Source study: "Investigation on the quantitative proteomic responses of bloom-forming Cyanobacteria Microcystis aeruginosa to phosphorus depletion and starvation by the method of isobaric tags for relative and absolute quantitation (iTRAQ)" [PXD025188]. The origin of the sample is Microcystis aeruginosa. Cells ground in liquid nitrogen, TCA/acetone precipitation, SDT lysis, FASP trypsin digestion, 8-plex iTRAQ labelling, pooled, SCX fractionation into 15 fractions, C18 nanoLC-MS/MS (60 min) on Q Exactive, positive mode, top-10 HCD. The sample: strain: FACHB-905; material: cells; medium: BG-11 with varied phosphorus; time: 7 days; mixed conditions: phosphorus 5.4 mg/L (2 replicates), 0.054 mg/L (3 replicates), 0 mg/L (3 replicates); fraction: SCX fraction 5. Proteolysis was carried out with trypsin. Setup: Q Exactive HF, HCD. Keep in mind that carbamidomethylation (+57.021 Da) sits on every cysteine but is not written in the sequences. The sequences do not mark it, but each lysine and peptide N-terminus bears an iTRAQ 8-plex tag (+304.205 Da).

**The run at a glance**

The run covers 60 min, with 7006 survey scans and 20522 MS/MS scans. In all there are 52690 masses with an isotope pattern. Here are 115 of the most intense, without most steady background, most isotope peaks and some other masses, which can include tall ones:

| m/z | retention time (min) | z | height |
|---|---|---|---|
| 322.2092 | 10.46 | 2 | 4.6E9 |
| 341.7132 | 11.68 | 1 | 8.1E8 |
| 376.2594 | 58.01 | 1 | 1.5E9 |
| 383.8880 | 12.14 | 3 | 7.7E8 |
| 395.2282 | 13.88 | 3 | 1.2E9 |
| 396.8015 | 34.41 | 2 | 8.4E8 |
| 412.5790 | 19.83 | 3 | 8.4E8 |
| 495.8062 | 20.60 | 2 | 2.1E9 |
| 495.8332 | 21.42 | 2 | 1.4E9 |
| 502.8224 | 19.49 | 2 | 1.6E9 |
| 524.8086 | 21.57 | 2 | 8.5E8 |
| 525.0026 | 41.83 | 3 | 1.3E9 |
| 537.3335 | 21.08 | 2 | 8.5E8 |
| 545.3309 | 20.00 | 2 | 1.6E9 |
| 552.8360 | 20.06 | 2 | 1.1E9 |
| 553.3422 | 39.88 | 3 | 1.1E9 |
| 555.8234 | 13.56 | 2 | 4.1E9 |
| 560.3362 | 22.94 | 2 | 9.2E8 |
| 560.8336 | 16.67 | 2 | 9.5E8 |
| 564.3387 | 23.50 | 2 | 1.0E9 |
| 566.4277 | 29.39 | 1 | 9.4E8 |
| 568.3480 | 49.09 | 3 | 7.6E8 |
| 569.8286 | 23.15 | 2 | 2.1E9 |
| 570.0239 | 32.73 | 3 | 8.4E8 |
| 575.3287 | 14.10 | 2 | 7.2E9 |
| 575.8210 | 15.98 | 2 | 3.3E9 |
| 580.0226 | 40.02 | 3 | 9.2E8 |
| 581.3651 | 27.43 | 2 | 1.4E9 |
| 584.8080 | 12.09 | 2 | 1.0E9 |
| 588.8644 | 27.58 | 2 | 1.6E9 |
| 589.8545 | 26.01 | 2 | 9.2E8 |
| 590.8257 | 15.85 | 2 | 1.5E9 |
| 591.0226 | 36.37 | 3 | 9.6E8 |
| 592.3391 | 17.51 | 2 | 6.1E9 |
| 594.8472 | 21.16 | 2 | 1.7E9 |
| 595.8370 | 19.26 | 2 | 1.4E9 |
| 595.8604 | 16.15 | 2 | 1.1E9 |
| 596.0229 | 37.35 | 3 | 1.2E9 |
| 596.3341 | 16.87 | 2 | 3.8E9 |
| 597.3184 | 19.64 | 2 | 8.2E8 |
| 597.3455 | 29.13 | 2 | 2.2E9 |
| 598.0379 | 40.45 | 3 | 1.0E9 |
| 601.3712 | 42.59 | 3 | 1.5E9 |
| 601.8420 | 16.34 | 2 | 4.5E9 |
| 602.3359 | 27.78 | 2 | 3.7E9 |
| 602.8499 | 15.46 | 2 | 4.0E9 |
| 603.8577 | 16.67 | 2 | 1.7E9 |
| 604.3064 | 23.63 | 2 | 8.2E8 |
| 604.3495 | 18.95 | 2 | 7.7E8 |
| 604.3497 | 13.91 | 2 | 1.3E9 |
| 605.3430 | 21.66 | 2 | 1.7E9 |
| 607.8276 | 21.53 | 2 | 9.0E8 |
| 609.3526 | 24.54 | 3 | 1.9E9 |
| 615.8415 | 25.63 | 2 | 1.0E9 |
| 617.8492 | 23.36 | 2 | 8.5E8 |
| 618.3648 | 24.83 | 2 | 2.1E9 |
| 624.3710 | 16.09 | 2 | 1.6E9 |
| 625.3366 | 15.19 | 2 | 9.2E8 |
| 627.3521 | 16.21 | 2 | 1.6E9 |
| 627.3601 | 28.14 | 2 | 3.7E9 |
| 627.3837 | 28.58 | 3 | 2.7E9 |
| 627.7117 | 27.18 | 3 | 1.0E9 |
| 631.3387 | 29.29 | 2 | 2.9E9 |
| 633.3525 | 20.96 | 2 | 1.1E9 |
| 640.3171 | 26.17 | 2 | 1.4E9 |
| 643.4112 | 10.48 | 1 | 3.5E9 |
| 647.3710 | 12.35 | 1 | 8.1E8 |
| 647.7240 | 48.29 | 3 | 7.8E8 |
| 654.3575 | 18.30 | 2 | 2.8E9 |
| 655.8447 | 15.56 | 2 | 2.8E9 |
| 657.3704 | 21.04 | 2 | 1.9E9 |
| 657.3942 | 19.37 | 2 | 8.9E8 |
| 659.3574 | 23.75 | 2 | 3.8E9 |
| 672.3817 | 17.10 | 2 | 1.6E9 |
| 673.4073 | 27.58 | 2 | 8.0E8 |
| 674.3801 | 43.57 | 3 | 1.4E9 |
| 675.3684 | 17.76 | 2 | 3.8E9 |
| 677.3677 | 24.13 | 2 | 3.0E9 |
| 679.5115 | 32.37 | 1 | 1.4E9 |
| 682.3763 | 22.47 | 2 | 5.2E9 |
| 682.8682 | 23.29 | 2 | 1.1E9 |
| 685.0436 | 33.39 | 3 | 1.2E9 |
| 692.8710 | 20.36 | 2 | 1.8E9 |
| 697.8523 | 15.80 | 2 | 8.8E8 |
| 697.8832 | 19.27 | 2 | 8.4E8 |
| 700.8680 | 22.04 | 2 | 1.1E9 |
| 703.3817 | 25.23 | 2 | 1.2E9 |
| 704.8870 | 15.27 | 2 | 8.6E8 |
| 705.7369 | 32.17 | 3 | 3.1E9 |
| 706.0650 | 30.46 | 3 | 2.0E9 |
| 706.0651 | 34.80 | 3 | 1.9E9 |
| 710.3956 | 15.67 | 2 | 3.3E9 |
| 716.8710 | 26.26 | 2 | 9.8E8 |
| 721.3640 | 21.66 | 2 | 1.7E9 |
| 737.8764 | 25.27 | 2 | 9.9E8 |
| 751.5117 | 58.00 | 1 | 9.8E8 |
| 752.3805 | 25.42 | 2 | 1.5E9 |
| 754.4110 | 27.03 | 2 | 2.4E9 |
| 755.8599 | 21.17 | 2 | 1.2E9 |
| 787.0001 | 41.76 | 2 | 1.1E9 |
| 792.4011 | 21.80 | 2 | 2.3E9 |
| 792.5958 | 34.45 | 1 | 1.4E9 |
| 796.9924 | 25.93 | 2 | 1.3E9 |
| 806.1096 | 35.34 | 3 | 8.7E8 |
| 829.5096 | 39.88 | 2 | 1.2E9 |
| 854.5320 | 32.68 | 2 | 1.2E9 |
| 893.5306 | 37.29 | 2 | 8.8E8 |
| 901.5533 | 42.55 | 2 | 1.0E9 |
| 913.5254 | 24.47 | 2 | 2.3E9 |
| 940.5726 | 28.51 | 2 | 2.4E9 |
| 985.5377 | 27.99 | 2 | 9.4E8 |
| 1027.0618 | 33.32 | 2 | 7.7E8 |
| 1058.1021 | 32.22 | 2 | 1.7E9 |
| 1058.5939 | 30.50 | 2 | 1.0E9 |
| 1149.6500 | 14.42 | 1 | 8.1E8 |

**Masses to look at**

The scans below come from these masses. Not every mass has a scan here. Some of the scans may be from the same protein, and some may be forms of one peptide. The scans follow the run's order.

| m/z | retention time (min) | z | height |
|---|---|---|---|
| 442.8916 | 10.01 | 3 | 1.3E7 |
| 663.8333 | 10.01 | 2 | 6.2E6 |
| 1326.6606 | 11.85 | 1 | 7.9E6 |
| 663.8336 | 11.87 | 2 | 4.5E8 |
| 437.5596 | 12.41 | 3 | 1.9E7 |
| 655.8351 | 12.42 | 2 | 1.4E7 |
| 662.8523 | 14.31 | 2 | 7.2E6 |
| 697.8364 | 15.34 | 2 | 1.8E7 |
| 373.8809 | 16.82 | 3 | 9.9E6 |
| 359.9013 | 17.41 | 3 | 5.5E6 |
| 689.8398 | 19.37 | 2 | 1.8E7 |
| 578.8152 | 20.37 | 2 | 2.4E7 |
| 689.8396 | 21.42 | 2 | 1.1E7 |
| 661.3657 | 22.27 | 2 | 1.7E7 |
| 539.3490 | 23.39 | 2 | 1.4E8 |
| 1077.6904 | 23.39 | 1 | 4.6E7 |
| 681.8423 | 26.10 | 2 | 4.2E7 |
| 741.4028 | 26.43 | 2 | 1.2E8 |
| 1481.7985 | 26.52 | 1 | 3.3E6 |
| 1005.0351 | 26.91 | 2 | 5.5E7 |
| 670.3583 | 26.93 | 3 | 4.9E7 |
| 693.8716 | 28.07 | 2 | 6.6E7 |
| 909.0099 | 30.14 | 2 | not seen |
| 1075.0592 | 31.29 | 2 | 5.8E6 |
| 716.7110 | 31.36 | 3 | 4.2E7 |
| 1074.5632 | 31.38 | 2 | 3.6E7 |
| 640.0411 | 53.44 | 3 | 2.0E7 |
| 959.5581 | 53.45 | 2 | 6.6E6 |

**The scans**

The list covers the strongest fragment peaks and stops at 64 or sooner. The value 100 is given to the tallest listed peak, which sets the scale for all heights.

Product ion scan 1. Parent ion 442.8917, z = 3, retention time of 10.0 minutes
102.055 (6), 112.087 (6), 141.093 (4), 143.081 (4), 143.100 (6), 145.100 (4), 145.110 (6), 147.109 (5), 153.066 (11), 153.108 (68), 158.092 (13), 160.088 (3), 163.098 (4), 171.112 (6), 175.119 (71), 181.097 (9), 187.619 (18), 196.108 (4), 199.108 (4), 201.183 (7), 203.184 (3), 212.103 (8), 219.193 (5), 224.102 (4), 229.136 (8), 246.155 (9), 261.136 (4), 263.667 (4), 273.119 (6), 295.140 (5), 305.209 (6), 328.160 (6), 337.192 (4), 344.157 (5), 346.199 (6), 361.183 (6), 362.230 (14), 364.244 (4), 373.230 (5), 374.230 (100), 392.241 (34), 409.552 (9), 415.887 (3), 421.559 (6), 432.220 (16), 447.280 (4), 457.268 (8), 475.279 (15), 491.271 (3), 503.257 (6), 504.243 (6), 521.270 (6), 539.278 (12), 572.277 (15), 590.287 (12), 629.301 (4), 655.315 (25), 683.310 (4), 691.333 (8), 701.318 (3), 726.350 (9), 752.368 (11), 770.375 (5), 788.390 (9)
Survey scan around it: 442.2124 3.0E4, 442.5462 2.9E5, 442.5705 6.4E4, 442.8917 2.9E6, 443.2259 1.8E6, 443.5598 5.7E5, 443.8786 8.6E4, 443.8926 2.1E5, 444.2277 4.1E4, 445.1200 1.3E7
Peptide matches:
  SM[Oxidation]PTSAAADR: 99%
From: phosphoglucomutase (alpha-D-glucose-1,6-bisphosphate-dependent) (MAE_52320, B0JY16)
Peak assignments:
m/z 112.087: imm R-NH3
m/z 158.092: y1-NH3
m/z 175.119: y1
m/z 181.097: y3++
m/z 273.119: y2-NH3
m/z 344.157: y3-NH3
m/z 361.183: y3
m/z 364.244: a1
m/z 392.241: b1
m/z 421.559: p-CH4SO+++
m/z 432.220: y4
m/z 475.279: b2-CH4SO
m/z 503.257: y5
m/z 521.270: b2-H2O
m/z 539.278: b2
m/z 572.277: y6-H2O
m/z 590.287: y6
m/z 691.333: y7
m/z 770.375: y8-H2O
m/z 788.390: y8

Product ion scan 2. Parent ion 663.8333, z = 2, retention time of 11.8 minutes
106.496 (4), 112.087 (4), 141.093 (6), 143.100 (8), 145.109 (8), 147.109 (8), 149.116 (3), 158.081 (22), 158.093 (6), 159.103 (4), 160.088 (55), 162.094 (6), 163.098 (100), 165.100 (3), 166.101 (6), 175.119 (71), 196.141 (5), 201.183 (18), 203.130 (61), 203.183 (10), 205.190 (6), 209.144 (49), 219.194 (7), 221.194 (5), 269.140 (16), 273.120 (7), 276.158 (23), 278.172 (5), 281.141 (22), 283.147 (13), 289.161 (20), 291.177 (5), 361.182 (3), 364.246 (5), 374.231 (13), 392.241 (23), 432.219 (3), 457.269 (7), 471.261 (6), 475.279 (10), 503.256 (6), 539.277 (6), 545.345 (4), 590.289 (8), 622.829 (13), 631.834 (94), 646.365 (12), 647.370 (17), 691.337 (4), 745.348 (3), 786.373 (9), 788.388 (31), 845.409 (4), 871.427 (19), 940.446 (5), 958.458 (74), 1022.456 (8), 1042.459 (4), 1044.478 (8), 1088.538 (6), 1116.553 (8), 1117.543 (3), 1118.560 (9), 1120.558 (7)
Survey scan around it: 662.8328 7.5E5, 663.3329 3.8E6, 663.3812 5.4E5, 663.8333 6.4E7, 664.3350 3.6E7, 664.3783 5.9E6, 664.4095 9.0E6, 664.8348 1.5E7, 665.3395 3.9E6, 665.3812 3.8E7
Same neutral mass as scan 1, in a different charge state, but 2 min later. Shared peaks include scan 1's b2, y1, y3, y4, y5, y6, y7 and y8.
Peptide matches:
  SM[Oxidation]PTSAAADR: 99%
From: phosphoglucomutase (alpha-D-glucose-1,6-bisphosphate-dependent) (MAE_52320, B0JY16)
Peak assignments:
m/z 112.087: imm R-NH3
m/z 158.093: y1-NH3
m/z 175.119: y1
m/z 273.120: y2-NH3
m/z 361.182: y3
m/z 364.246: a1
m/z 392.241: b1
m/z 432.219: y4
m/z 475.279: b2-CH4SO
m/z 503.256: y5
m/z 539.277: b2
m/z 590.289: y6
m/z 631.834: p-CH4SO++
m/z 691.337: y7
m/z 788.388: y8
m/z 871.427: y9-CH4SO

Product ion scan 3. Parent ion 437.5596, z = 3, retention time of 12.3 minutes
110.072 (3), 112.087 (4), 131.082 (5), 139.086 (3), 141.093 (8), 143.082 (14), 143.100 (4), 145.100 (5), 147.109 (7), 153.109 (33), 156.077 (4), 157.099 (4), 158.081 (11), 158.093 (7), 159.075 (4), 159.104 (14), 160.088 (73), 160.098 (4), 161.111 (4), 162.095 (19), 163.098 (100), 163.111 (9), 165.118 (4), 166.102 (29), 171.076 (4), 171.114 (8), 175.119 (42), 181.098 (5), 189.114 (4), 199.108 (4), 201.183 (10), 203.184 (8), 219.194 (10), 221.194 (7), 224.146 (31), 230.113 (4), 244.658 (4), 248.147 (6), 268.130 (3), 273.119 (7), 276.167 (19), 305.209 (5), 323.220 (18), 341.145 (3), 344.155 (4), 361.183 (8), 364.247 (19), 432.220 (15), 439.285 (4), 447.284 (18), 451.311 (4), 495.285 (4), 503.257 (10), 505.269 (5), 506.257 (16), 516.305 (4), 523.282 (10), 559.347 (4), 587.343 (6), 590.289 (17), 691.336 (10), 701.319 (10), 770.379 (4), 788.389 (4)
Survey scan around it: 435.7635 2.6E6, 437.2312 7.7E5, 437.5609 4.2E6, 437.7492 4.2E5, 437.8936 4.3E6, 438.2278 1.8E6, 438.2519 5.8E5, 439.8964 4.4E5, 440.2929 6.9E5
Compared with scan 2, this peptide measures about 16.00 Da lighter. Shared peaks include that scan's y1, y3, y4, y5, y6, y7 and y8. Shifted by that mass: scan 2's b2 to 523.282.
Peptide matches:
  SMPTSAAADR: 99%
From: phosphoglucomutase (alpha-D-glucose-1,6-bisphosphate-dependent) (MAE_52320, B0JY16)
Peak assignments:
m/z 112.087: imm R-NH3
m/z 158.093: y1-NH3
m/z 175.119: y1
m/z 181.098: y3++
m/z 230.113: int(SAA)
m/z 273.119: y2-NH3
m/z 344.155: y3-NH3
m/z 361.183: y3
m/z 364.247: a1
m/z 432.220: y4
m/z 495.285: a2
m/z 503.257: y5
m/z 505.269: b2-H2O
m/z 523.282: b2
m/z 590.289: y6
m/z 691.336: y7
m/z 770.379: y8-H2O
m/z 788.389: y8

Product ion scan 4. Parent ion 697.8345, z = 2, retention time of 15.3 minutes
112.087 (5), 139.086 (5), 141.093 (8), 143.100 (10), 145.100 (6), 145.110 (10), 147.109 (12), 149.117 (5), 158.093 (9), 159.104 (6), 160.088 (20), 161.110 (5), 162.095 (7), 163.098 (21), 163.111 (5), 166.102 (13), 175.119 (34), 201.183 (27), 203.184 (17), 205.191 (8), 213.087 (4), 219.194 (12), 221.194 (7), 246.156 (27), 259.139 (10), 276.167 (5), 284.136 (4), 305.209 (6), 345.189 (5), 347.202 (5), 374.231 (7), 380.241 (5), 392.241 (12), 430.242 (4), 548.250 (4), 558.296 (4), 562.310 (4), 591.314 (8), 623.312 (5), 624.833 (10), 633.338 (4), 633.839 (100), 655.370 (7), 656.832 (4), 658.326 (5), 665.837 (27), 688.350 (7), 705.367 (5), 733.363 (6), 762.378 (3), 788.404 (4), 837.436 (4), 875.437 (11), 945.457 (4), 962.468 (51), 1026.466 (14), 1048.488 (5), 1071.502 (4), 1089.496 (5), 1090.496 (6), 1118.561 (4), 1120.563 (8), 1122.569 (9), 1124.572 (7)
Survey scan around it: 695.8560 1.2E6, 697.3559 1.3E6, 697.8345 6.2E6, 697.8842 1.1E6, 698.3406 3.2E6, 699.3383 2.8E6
Peptide matches:
  SSM[Oxidation]FQM[Oxidation]ATR: 90%
From: Heat shock protein DnaJ-like (MAE_24530, B0JHC3)
Peak assignments:
m/z 112.087: imm R-NH3
m/z 158.093: y1-NH3
m/z 175.119: y1
m/z 259.139: y2-NH3
m/z 276.167: y2
m/z 347.202: y3
m/z 392.241: b1
m/z 430.242: y4-CH4SO
m/z 558.296: y5-CH4SO
m/z 562.310: b3-CH4SO
m/z 665.837: p-CH4SO++
m/z 705.367: y6-CH4SO
m/z 837.436: b5-CH4SO
m/z 1048.488: b6

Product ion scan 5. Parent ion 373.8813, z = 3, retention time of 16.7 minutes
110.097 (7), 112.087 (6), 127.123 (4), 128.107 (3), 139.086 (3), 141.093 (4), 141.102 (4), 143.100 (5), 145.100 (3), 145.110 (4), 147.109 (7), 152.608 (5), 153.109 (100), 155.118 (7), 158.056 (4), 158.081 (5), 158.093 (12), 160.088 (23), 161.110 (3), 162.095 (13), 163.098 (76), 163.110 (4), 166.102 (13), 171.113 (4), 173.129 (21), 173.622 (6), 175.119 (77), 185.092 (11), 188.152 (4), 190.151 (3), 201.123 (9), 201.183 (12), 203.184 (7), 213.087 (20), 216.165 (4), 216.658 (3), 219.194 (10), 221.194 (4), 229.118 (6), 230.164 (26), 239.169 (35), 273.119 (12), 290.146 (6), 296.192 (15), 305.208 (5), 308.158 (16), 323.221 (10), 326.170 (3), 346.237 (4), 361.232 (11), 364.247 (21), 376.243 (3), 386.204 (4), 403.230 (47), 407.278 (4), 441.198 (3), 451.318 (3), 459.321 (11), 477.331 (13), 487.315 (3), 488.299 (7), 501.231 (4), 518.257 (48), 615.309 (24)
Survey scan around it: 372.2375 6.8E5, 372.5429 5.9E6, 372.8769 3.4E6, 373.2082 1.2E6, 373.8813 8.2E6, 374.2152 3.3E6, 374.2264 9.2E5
Peptide matches:
  SLPDLDR: 99%
From: Universal stress protein (MAE_48380, B0JVR7)
Peak assignments:
m/z 112.087: imm R-NH3
m/z 158.093: y1-NH3
m/z 175.119: y1
m/z 273.119: y2-NH3
m/z 290.146: y2
m/z 308.158: y5++
m/z 326.170: int(LPD)
m/z 364.247: a1
m/z 386.204: y3-NH3
m/z 403.230: y3
m/z 441.198: int(PDLD)
m/z 477.331: a2
m/z 487.315: b2-H2O
m/z 501.231: y4-NH3
m/z 518.257: y4
m/z 615.309: y5

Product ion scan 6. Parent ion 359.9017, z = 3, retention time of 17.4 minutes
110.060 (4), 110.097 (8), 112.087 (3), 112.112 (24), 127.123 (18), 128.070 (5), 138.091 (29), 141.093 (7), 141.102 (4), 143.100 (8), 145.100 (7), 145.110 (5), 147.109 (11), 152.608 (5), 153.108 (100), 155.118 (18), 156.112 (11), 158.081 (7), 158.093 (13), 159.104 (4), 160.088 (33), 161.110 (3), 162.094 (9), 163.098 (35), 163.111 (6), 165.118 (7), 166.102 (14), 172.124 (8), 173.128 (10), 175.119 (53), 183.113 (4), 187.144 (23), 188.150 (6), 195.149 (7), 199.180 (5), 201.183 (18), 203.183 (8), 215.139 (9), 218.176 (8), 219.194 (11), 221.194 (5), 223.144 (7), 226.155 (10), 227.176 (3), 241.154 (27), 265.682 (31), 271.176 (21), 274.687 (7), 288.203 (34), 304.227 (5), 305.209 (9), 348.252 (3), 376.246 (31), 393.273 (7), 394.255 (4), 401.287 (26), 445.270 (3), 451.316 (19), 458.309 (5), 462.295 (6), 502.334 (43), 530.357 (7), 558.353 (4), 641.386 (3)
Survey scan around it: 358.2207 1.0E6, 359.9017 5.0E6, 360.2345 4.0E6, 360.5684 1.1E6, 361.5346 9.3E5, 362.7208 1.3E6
Peptide matches:
  ASITILR: 98%
From: Universal stress protein (MAE_48380, B0JVR7)
Peak assignments:
m/z 112.087: imm R-NH3
m/z 158.093: y1-NH3
m/z 175.119: y1
m/z 271.176: y2-NH3
m/z 288.203: y2
m/z 348.252: a1
m/z 376.246: b1
m/z 401.287: y3
m/z 445.270: b2-H2O
m/z 502.334: y4
m/z 558.353: b3-H2O

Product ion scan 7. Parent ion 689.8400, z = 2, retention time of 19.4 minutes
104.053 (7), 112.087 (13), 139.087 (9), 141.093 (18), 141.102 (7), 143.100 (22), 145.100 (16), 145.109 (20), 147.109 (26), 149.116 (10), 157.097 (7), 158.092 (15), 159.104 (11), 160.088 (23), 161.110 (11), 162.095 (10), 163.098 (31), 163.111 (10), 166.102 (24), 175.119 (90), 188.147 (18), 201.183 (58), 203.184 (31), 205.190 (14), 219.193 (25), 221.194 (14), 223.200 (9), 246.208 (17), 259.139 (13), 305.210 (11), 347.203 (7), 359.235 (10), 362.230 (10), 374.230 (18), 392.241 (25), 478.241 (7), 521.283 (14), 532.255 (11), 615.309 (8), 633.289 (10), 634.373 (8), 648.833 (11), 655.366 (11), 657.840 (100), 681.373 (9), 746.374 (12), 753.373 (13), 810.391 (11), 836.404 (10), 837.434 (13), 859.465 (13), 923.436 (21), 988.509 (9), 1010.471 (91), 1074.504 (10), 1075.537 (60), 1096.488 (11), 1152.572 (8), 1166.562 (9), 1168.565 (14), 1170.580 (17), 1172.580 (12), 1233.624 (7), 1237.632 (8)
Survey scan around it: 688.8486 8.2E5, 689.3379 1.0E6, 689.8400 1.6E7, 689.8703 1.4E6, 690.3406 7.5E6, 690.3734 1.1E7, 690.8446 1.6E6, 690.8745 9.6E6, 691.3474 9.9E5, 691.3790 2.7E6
Against scan 4, this peptide measures about 15.99 Da lighter. The peaks in common include that scan's b1, y1 and y3.
Peptide matches:
  SSM[Oxidation]FQMATR: 90%
From: Heat shock protein DnaJ-like (MAE_24530, B0JHC3)
Peak assignments:
m/z 104.053: imm M
m/z 112.087: imm R-NH3
m/z 158.092: y1-NH3
m/z 175.119: y1
m/z 259.139: y2-NH3
m/z 305.210: cleaved tag
m/z 347.203: y3
m/z 392.241: b1
m/z 478.241: y4
m/z 657.840: p-CH4SO++
m/z 753.373: y6
m/z 836.404: y7-CH4SO
m/z 837.434: b5-CH4SO
m/z 923.436: y8-CH4SO

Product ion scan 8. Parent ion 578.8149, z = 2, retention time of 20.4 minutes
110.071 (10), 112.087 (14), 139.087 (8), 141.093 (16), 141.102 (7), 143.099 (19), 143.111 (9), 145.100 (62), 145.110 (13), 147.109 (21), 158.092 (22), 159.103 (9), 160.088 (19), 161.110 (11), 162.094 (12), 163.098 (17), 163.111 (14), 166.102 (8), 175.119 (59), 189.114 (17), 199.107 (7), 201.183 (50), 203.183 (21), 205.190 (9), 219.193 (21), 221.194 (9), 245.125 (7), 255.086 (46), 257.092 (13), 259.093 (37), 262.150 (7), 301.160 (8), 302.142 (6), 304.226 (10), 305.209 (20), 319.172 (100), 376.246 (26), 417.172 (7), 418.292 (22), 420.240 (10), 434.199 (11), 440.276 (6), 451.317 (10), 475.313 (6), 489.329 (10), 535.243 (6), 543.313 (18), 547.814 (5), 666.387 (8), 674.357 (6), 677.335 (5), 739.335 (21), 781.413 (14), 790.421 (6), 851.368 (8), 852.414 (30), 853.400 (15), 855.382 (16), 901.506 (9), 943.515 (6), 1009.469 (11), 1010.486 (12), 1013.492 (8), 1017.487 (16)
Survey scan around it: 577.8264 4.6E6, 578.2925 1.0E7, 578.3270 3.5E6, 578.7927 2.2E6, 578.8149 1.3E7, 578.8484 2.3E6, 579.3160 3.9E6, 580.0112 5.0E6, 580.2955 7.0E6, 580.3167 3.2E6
Peptide matches:
  IGFTDGSR: 99%
From: phosphoglucomutase (alpha-D-glucose-1,6-bisphosphate-dependent) (MAE_52320, B0JY16)
Peak assignments:
m/z 112.087: imm R-NH3
m/z 158.092: y1-NH3
m/z 175.119: y1
m/z 245.125: y2-NH3
m/z 262.150: y2
m/z 301.160: y3-H2O
m/z 302.142: y3-NH3
m/z 319.172: y3
m/z 417.172: y4-NH3
m/z 418.292: b1
m/z 434.199: y4
m/z 475.313: b2
m/z 535.243: y5
m/z 739.335: y7

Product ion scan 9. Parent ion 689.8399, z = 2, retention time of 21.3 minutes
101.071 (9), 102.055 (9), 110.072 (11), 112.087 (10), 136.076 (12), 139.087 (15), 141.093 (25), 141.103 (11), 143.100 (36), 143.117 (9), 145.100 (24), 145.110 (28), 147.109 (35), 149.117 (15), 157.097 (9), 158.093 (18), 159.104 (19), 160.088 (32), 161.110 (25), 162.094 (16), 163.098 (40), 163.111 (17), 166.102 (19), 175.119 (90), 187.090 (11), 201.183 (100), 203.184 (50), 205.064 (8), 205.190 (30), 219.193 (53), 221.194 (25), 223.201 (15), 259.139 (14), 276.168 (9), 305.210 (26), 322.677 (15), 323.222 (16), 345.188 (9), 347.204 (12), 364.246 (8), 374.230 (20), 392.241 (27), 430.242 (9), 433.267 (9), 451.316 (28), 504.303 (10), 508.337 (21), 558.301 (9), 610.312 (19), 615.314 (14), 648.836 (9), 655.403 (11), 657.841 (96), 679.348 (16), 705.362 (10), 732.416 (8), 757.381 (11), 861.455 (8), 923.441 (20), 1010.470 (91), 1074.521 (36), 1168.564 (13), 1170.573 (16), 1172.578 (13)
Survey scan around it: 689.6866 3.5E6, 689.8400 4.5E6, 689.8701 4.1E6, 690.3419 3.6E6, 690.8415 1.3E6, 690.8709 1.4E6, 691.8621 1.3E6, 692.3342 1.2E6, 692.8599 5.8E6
The same precursor as scan 7, but 2 min later. A modification may sit on another residue here, which would move the fragments between the two sites. Recurring here: scan 7's b1, y1 and y3.
Peptide matches:
  SSMFQM[Oxidation]ATR: 90%
From: Heat shock protein DnaJ-like (MAE_24530, B0JHC3)
Peak assignments:
m/z 101.071: imm Q
m/z 112.087: imm R-NH3
m/z 158.093: y1-NH3
m/z 175.119: y1
m/z 259.139: y2-NH3
m/z 276.168: y2
m/z 305.210: cleaved tag
m/z 347.204: y3
m/z 364.246: a1
m/z 392.241: b1
m/z 430.242: y4-CH4SO
m/z 558.301: y5-CH4SO
m/z 610.312: b3
m/z 657.841: p-CH4SO++
m/z 705.362: y6-CH4SO
m/z 757.381: b4
m/z 923.441: y8-CH4SO

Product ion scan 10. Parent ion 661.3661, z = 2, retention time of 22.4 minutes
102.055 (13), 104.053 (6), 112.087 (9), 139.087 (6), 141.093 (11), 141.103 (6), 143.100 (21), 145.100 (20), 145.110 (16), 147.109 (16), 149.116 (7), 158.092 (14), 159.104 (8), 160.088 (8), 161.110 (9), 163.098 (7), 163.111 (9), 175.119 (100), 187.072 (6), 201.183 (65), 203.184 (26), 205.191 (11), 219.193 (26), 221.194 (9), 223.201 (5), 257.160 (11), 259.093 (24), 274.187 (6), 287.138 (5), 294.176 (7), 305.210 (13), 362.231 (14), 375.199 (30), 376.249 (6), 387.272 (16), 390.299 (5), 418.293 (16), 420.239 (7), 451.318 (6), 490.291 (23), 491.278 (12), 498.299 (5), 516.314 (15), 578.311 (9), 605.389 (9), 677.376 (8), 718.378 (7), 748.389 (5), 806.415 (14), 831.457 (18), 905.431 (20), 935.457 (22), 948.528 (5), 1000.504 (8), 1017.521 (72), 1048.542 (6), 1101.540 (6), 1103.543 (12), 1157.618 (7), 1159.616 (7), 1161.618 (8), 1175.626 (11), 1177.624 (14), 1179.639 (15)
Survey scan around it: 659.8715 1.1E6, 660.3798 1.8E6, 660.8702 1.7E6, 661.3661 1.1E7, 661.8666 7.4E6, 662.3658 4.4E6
Peptide matches:
  GESVEEIVR: 99%
From: phosphoglucomutase (alpha-D-glucose-1,6-bisphosphate-dependent) (MAE_52320, B0JY16)
Peak assignments:
m/z 102.055: imm E
m/z 112.087: imm R-NH3
m/z 158.092: y1-NH3
m/z 175.119: y1
m/z 257.160: y2-NH3
m/z 274.187: y2
m/z 305.210: cleaved tag
m/z 362.231: b1
m/z 387.272: y3
m/z 491.278: b2
m/z 498.299: y4-H2O
m/z 516.314: y4
m/z 578.311: b3
m/z 677.376: b4
m/z 806.415: b5
m/z 831.457: y7
m/z 935.457: b6
m/z 1048.542: b7

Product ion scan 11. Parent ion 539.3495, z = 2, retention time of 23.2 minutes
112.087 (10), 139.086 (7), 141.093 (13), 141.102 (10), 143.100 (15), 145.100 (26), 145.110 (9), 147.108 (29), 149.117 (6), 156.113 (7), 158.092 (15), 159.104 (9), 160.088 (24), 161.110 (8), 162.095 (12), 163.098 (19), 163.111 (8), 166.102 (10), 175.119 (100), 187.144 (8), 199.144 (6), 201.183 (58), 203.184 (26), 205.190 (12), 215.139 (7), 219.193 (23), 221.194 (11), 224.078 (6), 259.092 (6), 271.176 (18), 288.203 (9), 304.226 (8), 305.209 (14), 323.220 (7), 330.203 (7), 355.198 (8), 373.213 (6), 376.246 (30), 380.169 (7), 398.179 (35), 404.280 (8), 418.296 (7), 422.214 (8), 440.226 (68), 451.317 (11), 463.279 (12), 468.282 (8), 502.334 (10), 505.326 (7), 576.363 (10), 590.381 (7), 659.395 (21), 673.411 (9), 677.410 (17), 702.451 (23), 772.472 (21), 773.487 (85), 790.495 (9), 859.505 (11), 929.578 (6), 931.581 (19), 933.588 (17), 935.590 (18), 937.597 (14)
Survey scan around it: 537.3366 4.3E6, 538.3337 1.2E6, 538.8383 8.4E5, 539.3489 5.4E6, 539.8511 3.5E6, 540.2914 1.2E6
The same neutral mass as scan 6, in a different charge state, but 6 min later. Shared peaks include that scan's b1, y1, y2 and y4.
Peptide matches:
  ASITILR: 99%
From: Universal stress protein (MAE_48380, B0JVR7)
Peak assignments:
m/z 112.087: imm R-NH3
m/z 158.092: y1-NH3
m/z 175.119: y1
m/z 271.176: y2-NH3
m/z 288.203: y2
m/z 305.209: cleaved tag
m/z 376.246: b1
m/z 463.279: b2
m/z 502.334: y4
m/z 576.363: b3
m/z 659.395: b4-H2O
m/z 677.410: b4
m/z 702.451: y6
m/z 772.472: b5-H2O
m/z 790.495: b5

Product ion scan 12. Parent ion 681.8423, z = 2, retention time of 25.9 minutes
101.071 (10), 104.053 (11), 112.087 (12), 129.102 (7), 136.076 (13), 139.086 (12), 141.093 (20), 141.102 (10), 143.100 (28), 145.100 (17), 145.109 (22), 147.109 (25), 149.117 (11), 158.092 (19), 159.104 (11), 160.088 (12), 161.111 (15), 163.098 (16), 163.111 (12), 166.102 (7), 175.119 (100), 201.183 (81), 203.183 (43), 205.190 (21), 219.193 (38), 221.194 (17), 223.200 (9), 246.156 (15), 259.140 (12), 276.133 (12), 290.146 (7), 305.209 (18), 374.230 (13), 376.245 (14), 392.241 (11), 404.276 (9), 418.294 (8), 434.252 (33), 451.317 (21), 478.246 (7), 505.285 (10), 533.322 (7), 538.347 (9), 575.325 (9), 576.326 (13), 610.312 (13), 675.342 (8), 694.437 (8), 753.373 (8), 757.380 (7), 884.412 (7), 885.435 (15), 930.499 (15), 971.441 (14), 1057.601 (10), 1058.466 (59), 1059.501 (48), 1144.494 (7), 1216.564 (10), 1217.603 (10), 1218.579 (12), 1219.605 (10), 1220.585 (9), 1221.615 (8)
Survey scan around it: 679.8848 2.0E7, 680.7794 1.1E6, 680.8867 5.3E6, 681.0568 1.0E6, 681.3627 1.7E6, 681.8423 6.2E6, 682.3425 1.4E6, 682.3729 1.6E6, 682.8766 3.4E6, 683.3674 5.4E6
Against scan 9, this peptide measures about 16.00 Da lighter. The peaks in common include scan 9's b1, b3, b4 and y1.
Peptide matches:
  SSMFQMATR: 99%
From: Heat shock protein DnaJ-like (MAE_24530, B0JHC3)
Peak assignments:
m/z 101.071: imm Q
m/z 104.053: imm M
m/z 112.087: imm R-NH3
m/z 158.092: y1-NH3
m/z 175.119: y1
m/z 259.140: y2-NH3
m/z 305.209: cleaved tag
m/z 392.241: b1
m/z 478.246: y4
m/z 610.312: b3
m/z 753.373: y6
m/z 757.380: b4
m/z 884.412: y7
m/z 885.435: b5
m/z 971.441: y8

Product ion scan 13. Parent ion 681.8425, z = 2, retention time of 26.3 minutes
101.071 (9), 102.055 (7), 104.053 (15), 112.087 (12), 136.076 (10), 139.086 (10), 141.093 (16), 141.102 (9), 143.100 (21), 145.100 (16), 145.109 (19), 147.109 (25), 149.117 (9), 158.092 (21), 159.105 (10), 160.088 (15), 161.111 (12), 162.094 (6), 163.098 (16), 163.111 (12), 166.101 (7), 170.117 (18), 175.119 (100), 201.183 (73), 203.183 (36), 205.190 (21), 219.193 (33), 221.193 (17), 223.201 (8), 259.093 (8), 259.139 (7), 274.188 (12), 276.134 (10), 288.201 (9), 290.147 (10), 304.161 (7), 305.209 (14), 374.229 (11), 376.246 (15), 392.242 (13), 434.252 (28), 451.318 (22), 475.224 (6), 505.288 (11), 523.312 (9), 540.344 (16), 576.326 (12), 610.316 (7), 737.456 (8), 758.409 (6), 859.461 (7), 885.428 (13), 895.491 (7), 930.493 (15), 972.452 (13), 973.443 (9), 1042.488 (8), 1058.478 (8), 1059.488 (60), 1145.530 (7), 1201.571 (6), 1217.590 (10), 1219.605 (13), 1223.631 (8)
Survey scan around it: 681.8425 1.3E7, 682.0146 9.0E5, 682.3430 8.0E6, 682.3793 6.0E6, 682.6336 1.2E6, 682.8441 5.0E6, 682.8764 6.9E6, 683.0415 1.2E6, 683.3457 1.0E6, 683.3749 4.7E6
Same precursor as scan 12 and at about the same time. The peaks in common include scan 12's b1, b3, b5 and y1.
Peptide matches:
  SSMFQMATR: 98%
From: Heat shock protein DnaJ-like (MAE_24530, B0JHC3)
Peak assignments:
m/z 101.071: imm Q
m/z 104.053: imm M
m/z 112.087: imm R-NH3
m/z 158.092: y1-NH3
m/z 175.119: y1
m/z 259.139: y2-NH3
m/z 392.242: b1
m/z 610.316: b3
m/z 885.428: b5

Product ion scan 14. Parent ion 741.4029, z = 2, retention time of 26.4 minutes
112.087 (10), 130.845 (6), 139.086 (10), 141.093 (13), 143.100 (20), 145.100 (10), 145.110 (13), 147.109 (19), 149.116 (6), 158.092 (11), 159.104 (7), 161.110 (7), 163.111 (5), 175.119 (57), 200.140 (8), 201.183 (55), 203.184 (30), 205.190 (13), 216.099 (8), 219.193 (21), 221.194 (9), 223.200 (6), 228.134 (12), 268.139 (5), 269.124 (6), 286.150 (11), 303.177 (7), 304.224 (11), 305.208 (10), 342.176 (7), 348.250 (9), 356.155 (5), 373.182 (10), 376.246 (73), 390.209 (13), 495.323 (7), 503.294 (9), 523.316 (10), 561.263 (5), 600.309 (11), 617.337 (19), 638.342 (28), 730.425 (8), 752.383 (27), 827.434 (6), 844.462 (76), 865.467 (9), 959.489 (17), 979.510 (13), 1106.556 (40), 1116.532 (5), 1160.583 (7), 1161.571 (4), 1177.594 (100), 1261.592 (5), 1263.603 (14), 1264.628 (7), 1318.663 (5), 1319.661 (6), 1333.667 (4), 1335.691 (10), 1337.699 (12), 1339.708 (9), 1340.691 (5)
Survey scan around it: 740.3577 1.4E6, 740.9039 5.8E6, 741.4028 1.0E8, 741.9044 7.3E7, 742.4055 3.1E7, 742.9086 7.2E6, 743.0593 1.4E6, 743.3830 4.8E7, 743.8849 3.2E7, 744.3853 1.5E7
Peptide matches:
  AFDNINLSQR: 99%
From: Heat shock protein DnaJ-like (MAE_24530, B0JHC3)
Peak assignments:
m/z 112.087: imm R-NH3
m/z 158.092: y1-NH3
m/z 175.119: y1
m/z 200.140: int(NI-CO)
m/z 216.099: int(SQ)
m/z 228.134: int(NI)
m/z 286.150: y2-NH3
m/z 303.177: y2
m/z 342.176: int(NIN)
m/z 348.250: a1
m/z 373.182: y3-NH3
m/z 376.246: b1
m/z 390.209: y3
m/z 495.323: a2
m/z 503.294: y4
m/z 523.316: b2
m/z 600.309: y5-NH3
m/z 617.337: y5
m/z 638.342: b3
m/z 730.425: y6
m/z 752.383: b4
m/z 827.434: y7-NH3
m/z 844.462: y7
m/z 865.467: b5
m/z 959.489: y8
m/z 979.510: b6
m/z 1106.556: y9

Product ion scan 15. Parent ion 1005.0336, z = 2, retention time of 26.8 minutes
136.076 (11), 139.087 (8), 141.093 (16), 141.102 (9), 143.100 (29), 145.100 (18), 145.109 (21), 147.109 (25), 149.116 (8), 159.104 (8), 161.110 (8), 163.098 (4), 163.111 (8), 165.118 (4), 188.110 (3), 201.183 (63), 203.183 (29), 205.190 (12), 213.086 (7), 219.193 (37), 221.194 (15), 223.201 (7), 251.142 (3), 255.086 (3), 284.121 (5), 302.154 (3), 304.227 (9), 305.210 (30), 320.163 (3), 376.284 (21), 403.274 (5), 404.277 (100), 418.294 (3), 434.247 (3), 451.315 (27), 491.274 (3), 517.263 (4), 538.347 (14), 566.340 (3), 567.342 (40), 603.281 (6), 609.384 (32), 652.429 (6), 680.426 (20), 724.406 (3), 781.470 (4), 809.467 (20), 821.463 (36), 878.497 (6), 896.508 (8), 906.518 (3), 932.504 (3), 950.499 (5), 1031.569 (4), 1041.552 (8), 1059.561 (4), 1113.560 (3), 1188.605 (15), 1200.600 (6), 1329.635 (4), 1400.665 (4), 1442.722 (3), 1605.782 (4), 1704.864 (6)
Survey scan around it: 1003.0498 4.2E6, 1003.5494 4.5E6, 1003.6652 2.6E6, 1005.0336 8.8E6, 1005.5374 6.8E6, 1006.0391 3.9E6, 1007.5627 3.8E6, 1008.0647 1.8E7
Peptide matches:
  VYLESYEPDASK: 99%
From: phosphoglucomutase (alpha-D-glucose-1,6-bisphosphate-dependent) (MAE_52320, B0JY16)
Peak assignments:
m/z 136.076: imm Y
m/z 213.086: int(PD)
m/z 284.121: int(PDA)
m/z 305.210: cleaved tag
m/z 376.284: a1
m/z 404.277: b1
m/z 451.315: y1
m/z 538.347: y2
m/z 567.342: b2
m/z 609.384: y3
m/z 652.429: a3
m/z 680.426: b3
m/z 724.406: y4
m/z 781.470: a4
m/z 809.467: b4
m/z 821.463: y5
m/z 878.497: b5-H2O
m/z 896.508: b5
m/z 932.504: y6-H2O
m/z 950.499: y6
m/z 1031.569: a6
m/z 1041.552: b6-H2O
m/z 1059.561: b6
m/z 1113.560: y7
m/z 1188.605: b7
m/z 1200.600: y8
m/z 1329.635: y9
m/z 1400.665: b9
m/z 1442.722: y10
m/z 1605.782: y11

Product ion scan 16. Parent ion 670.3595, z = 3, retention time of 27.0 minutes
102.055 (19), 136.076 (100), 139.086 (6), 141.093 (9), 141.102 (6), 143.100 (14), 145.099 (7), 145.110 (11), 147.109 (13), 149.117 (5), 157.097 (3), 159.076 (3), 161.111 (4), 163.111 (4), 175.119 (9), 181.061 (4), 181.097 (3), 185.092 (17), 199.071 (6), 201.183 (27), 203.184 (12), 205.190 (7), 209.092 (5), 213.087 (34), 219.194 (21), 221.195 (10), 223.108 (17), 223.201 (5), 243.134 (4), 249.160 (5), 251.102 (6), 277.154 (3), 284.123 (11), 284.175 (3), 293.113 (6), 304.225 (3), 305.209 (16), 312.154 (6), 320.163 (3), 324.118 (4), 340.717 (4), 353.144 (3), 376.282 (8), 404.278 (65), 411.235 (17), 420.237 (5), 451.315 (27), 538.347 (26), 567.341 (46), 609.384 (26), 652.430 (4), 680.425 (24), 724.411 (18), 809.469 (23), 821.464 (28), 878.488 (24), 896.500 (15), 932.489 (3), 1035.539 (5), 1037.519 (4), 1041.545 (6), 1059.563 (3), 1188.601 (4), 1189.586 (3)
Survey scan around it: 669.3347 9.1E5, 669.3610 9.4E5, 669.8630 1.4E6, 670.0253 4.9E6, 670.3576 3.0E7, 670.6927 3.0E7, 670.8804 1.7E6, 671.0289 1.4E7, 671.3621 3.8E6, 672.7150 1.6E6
Same neutral mass as scan 15, at another charge and at about the same time. The peaks in common include scan 15's b5, b6, b7, y1, y2, y3, y4 and y5.
Peptide matches:
  VYLESYEPDASK: 99%
From: phosphoglucomutase (alpha-D-glucose-1,6-bisphosphate-dependent) (MAE_52320, B0JY16)
Peak assignments:
m/z 102.055: imm E
m/z 136.076: imm Y
m/z 159.076: int(AS)
m/z 185.092: int(PD-CO)
m/z 213.087: int(PD)
m/z 223.108: int(SY-CO)
m/z 243.134: int(LE)
m/z 249.160: int(YL-CO)
m/z 251.102: int(SY)
m/z 277.154: int(YL)
m/z 284.123: int(PDA)
m/z 293.113: int(YE)
m/z 305.209: cleaved tag
m/z 376.282: a1
m/z 404.278: b1
m/z 411.235: y5++
m/z 451.315: y1
m/z 538.347: y2
m/z 567.341: b2
m/z 609.384: y3
m/z 652.430: a3
m/z 680.425: b3
m/z 724.411: y4
m/z 809.469: b4
m/z 821.464: y5
m/z 878.488: b5-H2O
m/z 896.500: b5
m/z 932.489: y6-H2O
m/z 1041.545: b6-H2O
m/z 1059.563: b6
m/z 1188.601: b7

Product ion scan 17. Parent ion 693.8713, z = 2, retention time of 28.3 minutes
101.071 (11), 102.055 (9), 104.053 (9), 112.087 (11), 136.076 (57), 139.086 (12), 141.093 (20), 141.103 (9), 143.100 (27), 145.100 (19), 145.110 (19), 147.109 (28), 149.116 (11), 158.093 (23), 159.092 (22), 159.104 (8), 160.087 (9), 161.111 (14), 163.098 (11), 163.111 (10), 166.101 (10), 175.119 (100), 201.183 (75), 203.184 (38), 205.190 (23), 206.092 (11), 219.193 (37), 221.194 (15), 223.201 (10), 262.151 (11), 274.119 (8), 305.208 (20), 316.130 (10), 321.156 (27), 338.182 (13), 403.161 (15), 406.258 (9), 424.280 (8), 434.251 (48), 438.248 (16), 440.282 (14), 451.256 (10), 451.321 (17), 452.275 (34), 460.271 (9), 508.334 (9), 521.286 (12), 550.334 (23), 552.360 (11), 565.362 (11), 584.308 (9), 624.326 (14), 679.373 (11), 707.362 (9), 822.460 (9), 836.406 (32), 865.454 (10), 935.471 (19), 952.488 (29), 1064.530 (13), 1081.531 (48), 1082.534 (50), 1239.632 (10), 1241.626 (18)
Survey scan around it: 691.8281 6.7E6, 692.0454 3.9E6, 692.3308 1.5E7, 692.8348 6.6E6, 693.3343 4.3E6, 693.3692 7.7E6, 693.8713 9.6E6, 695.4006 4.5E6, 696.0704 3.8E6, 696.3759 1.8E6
Peptide matches:
  ESWEVIYR as its M+1 isotope: 99%
From: Heat shock protein DnaJ-like (MAE_24530, B0JHC3)
Peak assignments:
m/z 102.055: imm E
m/z 112.087: imm R-NH3
m/z 136.076: imm Y
m/z 158.093: y1-NH3
m/z 159.092: imm W
m/z 175.119: y1
m/z 321.156: y2-NH3
m/z 338.182: y2
m/z 403.161: int(SWE)
m/z 406.258: a1
m/z 434.251: b1
m/z 521.286: b2
m/z 550.334: y4
m/z 679.373: y5
m/z 707.362: b3
m/z 836.406: b4
m/z 865.454: y6
m/z 935.471: b5
m/z 952.488: y7

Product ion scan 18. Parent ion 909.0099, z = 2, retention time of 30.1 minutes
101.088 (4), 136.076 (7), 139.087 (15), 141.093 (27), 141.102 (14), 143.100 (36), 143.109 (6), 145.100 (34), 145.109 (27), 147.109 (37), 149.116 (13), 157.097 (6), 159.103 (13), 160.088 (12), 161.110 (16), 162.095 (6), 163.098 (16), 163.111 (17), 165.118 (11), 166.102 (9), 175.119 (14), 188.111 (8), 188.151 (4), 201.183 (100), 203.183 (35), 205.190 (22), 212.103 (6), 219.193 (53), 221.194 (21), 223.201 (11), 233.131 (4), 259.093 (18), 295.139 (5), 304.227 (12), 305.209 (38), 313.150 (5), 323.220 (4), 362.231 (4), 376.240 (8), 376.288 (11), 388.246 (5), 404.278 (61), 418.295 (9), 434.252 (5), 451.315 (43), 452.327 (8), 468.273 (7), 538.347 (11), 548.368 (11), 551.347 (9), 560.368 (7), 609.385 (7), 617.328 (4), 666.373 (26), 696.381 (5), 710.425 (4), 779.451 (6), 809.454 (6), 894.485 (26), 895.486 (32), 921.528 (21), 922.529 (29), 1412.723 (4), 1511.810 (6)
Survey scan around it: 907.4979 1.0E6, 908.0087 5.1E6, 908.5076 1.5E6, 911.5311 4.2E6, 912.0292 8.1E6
Peptide matches:
  VFDLDPNTASK as its M+2 isotope: 99%
From: Heat shock protein DnaJ-like (MAE_24530, B0JHC3)
Peak assignments:
m/z 295.139: int(PNT-H2O)
m/z 305.209: cleaved tag
m/z 313.150: int(PNT)
m/z 376.288: a1
m/z 404.278: b1
m/z 451.315: y1
m/z 538.347: y2
m/z 551.347: b2
m/z 609.385: y3
m/z 666.373: b3
m/z 710.425: y4
m/z 779.451: b4
m/z 894.485: b5
m/z 895.486: b5 isotope
m/z 921.528: y6
m/z 922.529: y6 isotope

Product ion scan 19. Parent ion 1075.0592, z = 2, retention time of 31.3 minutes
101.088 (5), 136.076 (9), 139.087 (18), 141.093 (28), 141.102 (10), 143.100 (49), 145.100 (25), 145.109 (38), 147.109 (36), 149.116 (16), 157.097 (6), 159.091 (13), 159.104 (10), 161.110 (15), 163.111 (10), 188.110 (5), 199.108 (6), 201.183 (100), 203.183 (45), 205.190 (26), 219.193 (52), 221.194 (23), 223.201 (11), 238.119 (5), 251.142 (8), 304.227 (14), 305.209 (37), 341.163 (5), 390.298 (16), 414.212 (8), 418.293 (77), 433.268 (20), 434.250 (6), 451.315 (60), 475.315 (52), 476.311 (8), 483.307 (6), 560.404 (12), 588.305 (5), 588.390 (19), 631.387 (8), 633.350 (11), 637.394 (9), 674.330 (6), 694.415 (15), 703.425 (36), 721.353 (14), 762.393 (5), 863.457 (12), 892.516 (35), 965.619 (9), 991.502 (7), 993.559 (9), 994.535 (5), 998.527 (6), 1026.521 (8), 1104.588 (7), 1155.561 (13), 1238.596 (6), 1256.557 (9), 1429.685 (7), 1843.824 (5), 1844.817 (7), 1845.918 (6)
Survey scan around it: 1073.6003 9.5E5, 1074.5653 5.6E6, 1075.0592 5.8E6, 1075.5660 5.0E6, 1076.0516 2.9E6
Peptide matches:
  LGIDCYETPTGWK as its M+1 isotope: 99%
From: phosphoglucomutase (alpha-D-glucose-1,6-bisphosphate-dependent) (MAE_52320, B0JY16)
Peak assignments:
m/z 136.076: imm Y
m/z 159.091: imm W
m/z 305.209: cleaved tag
m/z 390.298: a1
m/z 418.293: b1
m/z 451.315: y1
m/z 475.315: b2
m/z 560.404: a3
m/z 637.394: y2
m/z 694.415: y3
m/z 703.425: b4
m/z 863.457: b5
m/z 892.516: y5
m/z 993.559: y6
m/z 998.527: a6
m/z 1026.521: b6
m/z 1104.588: y7-H2O
m/z 1155.561: b7
m/z 1238.596: b8-H2O

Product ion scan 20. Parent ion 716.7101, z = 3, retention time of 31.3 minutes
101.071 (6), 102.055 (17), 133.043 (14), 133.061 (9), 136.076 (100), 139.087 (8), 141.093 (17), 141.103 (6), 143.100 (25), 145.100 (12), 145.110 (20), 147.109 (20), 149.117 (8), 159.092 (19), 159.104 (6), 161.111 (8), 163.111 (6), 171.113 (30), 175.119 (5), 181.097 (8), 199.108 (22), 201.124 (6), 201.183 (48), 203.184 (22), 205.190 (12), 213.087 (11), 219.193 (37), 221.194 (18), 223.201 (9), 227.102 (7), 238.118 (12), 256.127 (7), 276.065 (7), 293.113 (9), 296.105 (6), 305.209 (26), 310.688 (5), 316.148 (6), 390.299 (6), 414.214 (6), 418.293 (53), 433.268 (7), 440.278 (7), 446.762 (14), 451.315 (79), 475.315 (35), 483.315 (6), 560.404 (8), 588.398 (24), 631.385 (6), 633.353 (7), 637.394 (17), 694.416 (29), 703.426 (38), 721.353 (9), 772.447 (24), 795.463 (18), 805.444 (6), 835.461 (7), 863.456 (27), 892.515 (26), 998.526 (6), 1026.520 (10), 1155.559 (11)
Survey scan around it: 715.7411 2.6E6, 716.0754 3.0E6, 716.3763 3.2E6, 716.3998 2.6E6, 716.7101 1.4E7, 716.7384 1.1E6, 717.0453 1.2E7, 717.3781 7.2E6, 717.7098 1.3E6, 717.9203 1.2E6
Peptide matches:
  LGIDCYETPTGWK: 99%
From: phosphoglucomutase (alpha-D-glucose-1,6-bisphosphate-dependent) (MAE_52320, B0JY16)
Peak assignments:
m/z 102.055: imm E
m/z 133.043: imm C(cam)
m/z 136.076: imm Y
m/z 159.092: imm W
m/z 171.113: int(GI)
m/z 181.097: int(TP-H2O)
m/z 199.108: int(TP)
m/z 238.118: int(PTG-H2O)
m/z 256.127: int(PTG)
m/z 276.065: int(DC)
m/z 293.113: int(YE)
m/z 305.209: cleaved tag
m/z 310.688: y2-NH3++
m/z 390.299: a1
m/z 418.293: b1
m/z 446.762: y5++
m/z 451.315: y1
m/z 475.315: b2
m/z 560.404: a3
m/z 588.398: b3
m/z 637.394: y2
m/z 694.416: y3
m/z 703.426: b4
m/z 795.463: y4
m/z 835.461: a5
m/z 863.456: b5
m/z 892.515: y5
m/z 998.526: a6
m/z 1026.520: b6
m/z 1155.559: b7

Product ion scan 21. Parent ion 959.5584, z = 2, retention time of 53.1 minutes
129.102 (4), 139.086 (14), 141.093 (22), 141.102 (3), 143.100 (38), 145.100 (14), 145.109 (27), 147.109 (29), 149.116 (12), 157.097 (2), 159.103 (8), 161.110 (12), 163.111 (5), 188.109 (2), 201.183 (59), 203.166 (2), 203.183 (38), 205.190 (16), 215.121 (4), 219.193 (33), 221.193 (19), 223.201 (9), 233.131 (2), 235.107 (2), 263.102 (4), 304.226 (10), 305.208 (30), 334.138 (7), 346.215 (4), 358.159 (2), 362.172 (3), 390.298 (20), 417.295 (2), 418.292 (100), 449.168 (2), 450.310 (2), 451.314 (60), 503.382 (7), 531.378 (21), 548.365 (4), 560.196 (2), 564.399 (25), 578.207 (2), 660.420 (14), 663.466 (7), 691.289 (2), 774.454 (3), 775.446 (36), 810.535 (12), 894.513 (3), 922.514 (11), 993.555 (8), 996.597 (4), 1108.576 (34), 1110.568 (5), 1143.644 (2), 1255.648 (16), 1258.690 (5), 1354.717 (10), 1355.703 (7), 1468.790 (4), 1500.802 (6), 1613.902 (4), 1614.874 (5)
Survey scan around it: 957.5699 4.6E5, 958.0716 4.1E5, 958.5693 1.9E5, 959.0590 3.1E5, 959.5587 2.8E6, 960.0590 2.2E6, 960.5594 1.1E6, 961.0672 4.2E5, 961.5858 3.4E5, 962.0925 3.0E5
Peptide matches:
  ILEDFADFVIK: 99%
From: Heat shock protein DnaJ-like (MAE_24530, B0JHC3)
Peak assignments:
m/z 235.107: int(DF-CO)
m/z 263.102: int(DF)
m/z 305.208: cleaved tag
m/z 334.138: int(DFA)
m/z 358.159: int(LED)
m/z 362.172: int(DFV)
m/z 390.298: a1
m/z 418.292: b1
m/z 451.314: y1
m/z 503.382: a2
m/z 531.378: b2
m/z 564.399: y2
m/z 660.420: b3
m/z 663.466: y3
m/z 775.446: b4
m/z 810.535: y4
m/z 894.513: a5
m/z 922.514: b5
m/z 993.555: b6
m/z 996.597: y6
m/z 1108.576: b7
m/z 1255.648: b8
m/z 1258.690: y8
m/z 1354.717: b9

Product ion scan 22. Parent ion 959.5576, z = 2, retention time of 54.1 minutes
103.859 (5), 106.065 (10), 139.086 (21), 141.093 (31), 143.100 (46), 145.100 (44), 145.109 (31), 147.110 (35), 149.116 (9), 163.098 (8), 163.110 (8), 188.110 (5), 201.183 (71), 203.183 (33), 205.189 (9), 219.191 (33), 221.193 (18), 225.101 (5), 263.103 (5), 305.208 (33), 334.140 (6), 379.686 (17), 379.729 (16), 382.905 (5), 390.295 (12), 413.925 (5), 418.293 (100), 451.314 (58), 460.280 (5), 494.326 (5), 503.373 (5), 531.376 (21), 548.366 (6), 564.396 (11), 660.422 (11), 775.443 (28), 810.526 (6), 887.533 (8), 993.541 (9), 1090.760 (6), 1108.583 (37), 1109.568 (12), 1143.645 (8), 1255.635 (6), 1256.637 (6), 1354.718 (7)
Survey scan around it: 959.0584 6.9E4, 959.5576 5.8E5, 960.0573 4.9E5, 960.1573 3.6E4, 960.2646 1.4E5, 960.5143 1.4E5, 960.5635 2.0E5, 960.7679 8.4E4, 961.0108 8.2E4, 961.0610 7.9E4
The same precursor as scan 21. Shared peaks include that scan's b4, b6, b7, b8, b9, y1, y2 and y4.
Peptide matches:
  ILEDFADFVIK: 99%
From: Heat shock protein DnaJ-like (MAE_24530, B0JHC3)
Peak assignments:
m/z 305.208: cleaved tag
m/z 390.295: a1
m/z 418.293: b1
m/z 451.314: y1
m/z 503.373: a2
m/z 531.376: b2
m/z 564.396: y2
m/z 660.422: b3
m/z 775.443: b4
m/z 810.526: y4
m/z 993.541: b6
m/z 1108.583: b7
m/z 1143.645: y7
m/z 1255.635: b8
m/z 1256.637: b8 isotope
m/z 1354.718: b9

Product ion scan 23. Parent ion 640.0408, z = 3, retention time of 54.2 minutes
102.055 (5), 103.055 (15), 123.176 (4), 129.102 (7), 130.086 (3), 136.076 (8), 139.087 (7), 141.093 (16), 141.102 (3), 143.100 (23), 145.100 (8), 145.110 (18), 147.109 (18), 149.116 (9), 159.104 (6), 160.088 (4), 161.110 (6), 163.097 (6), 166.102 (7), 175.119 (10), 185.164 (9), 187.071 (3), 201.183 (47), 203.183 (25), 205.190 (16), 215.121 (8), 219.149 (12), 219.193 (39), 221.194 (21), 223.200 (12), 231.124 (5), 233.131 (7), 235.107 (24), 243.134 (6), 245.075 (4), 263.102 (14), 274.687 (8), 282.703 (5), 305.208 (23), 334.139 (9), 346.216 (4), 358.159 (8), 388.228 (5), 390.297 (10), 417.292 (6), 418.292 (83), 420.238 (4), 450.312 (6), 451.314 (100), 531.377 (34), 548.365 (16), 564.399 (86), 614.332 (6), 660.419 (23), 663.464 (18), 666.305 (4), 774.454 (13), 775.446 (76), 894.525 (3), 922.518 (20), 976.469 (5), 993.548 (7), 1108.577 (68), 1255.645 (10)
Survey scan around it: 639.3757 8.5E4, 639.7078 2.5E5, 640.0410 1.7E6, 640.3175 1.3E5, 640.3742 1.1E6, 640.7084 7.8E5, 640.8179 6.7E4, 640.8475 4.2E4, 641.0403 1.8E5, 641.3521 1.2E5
Same neutral mass as scan 22, at another charge and at about the same time. Recurring here: scan 22's b2, b3, b4, b6, b7, b8, y1 and y2.
Peptide matches:
  ILEDFADFVIK: 99%
From: Heat shock protein DnaJ-like (MAE_24530, B0JHC3)
Peak assignments:
m/z 102.055: imm E
m/z 187.071: int(AD)
m/z 235.107: int(DF-CO)
m/z 243.134: int(LE)
m/z 245.075: int(ED)
m/z 263.102: int(DF)
m/z 282.703: y2++
m/z 305.208: cleaved tag
m/z 334.139: int(DFA)
m/z 358.159: int(LED)
m/z 390.297: a1
m/z 418.292: b1
m/z 420.238: y8+++
m/z 451.314: y1
m/z 531.377: b2
m/z 564.399: y2
m/z 660.419: b3
m/z 663.464: y3
m/z 775.446: b4
m/z 922.518: b5
m/z 993.548: b6
m/z 1108.577: b7
m/z 1255.645: b8

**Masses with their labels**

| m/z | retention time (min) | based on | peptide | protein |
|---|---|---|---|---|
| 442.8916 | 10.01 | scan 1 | SM[Oxidation]PTSAAADR | phosphoglucomutase (alpha-D-glucose-1,6-bisphosphate-dependent) (B0JY16) |
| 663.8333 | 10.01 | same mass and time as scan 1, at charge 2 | SM[Oxidation]PTSAAADR | phosphoglucomutase (alpha-D-glucose-1,6-bisphosphate-dependent) (B0JY16) |
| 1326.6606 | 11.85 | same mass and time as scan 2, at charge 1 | SM[Oxidation]PTSAAADR | phosphoglucomutase (alpha-D-glucose-1,6-bisphosphate-dependent) (B0JY16) |
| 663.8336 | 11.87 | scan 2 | SM[Oxidation]PTSAAADR | phosphoglucomutase (alpha-D-glucose-1,6-bisphosphate-dependent) (B0JY16) |
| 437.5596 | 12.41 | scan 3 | SMPTSAAADR | phosphoglucomutase (alpha-D-glucose-1,6-bisphosphate-dependent) (B0JY16) |
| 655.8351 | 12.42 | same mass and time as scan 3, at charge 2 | SMPTSAAADR | phosphoglucomutase (alpha-D-glucose-1,6-bisphosphate-dependent) (B0JY16) |
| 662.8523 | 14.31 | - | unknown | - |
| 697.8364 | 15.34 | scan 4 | SSM[Oxidation]FQM[Oxidation]ATR | Heat shock protein DnaJ-like (B0JHC3) |
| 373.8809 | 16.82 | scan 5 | SLPDLDR | Universal stress protein (B0JVR7) |
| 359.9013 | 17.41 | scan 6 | ASITILR | Universal stress protein (B0JVR7) |
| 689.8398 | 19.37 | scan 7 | SSM[Oxidation]FQMATR | Heat shock protein DnaJ-like (B0JHC3) |
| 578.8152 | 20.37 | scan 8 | IGFTDGSR | phosphoglucomutase (alpha-D-glucose-1,6-bisphosphate-dependent) (B0JY16) |
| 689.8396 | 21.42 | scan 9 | SSMFQM[Oxidation]ATR | Heat shock protein DnaJ-like (B0JHC3) |
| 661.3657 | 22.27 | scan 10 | GESVEEIVR | phosphoglucomutase (alpha-D-glucose-1,6-bisphosphate-dependent) (B0JY16) |
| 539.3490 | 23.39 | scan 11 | ASITILR | Universal stress protein (B0JVR7) |
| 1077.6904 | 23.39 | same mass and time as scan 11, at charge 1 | ASITILR | Universal stress protein (B0JVR7) |
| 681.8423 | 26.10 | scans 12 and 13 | SSMFQMATR | Heat shock protein DnaJ-like (B0JHC3) |
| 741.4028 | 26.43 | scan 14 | AFDNINLSQR | Heat shock protein DnaJ-like (B0JHC3) |
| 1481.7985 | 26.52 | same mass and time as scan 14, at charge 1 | AFDNINLSQR | Heat shock protein DnaJ-like (B0JHC3) |
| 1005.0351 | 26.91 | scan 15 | VYLESYEPDASK | phosphoglucomutase (alpha-D-glucose-1,6-bisphosphate-dependent) (B0JY16) |
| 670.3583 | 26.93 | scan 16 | VYLESYEPDASK | phosphoglucomutase (alpha-D-glucose-1,6-bisphosphate-dependent) (B0JY16) |
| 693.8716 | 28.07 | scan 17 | ESWEVIYR as its M+1 isotope | Heat shock protein DnaJ-like (B0JHC3) |
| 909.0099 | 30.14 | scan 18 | VFDLDPNTASK as its M+2 isotope | Heat shock protein DnaJ-like (B0JHC3) |
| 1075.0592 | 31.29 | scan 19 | LGIDCYETPTGWK as its M+1 isotope | phosphoglucomutase (alpha-D-glucose-1,6-bisphosphate-dependent) (B0JY16) |
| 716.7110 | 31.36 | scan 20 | LGIDCYETPTGWK | phosphoglucomutase (alpha-D-glucose-1,6-bisphosphate-dependent) (B0JY16) |
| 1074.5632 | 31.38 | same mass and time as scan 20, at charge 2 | LGIDCYETPTGWK | phosphoglucomutase (alpha-D-glucose-1,6-bisphosphate-dependent) (B0JY16) |
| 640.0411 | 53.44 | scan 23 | ILEDFADFVIK | Heat shock protein DnaJ-like (B0JHC3) |
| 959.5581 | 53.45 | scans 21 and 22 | ILEDFADFVIK | Heat shock protein DnaJ-like (B0JHC3) |

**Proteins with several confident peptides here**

- Scans 1, 2, 3, 8, 10, 15, 16, 19 and 20: 5 peptides of phosphoglucomutase (alpha-D-glucose-1,6-bisphosphate-dependent) (MAE_52320, B0JY16). These scans cover residues 322-331, 336-348, 394-402, 474-481 and 498-509 of its 544 residues.
- Scans 4, 7, 9, 12, 13, 14, 17, 18, 21, 22 and 23: 5 peptides of Heat shock protein DnaJ-like (MAE_24530, B0JHC3). These scans cover residues 27-37, 90-116 and 148-158 of its 200 residues.
- Scans 5, 6 and 11: 2 peptides of Universal stress protein (MAE_48380, B0JVR7). These scans cover residues 31-37 and 252-258 of its 284 residues.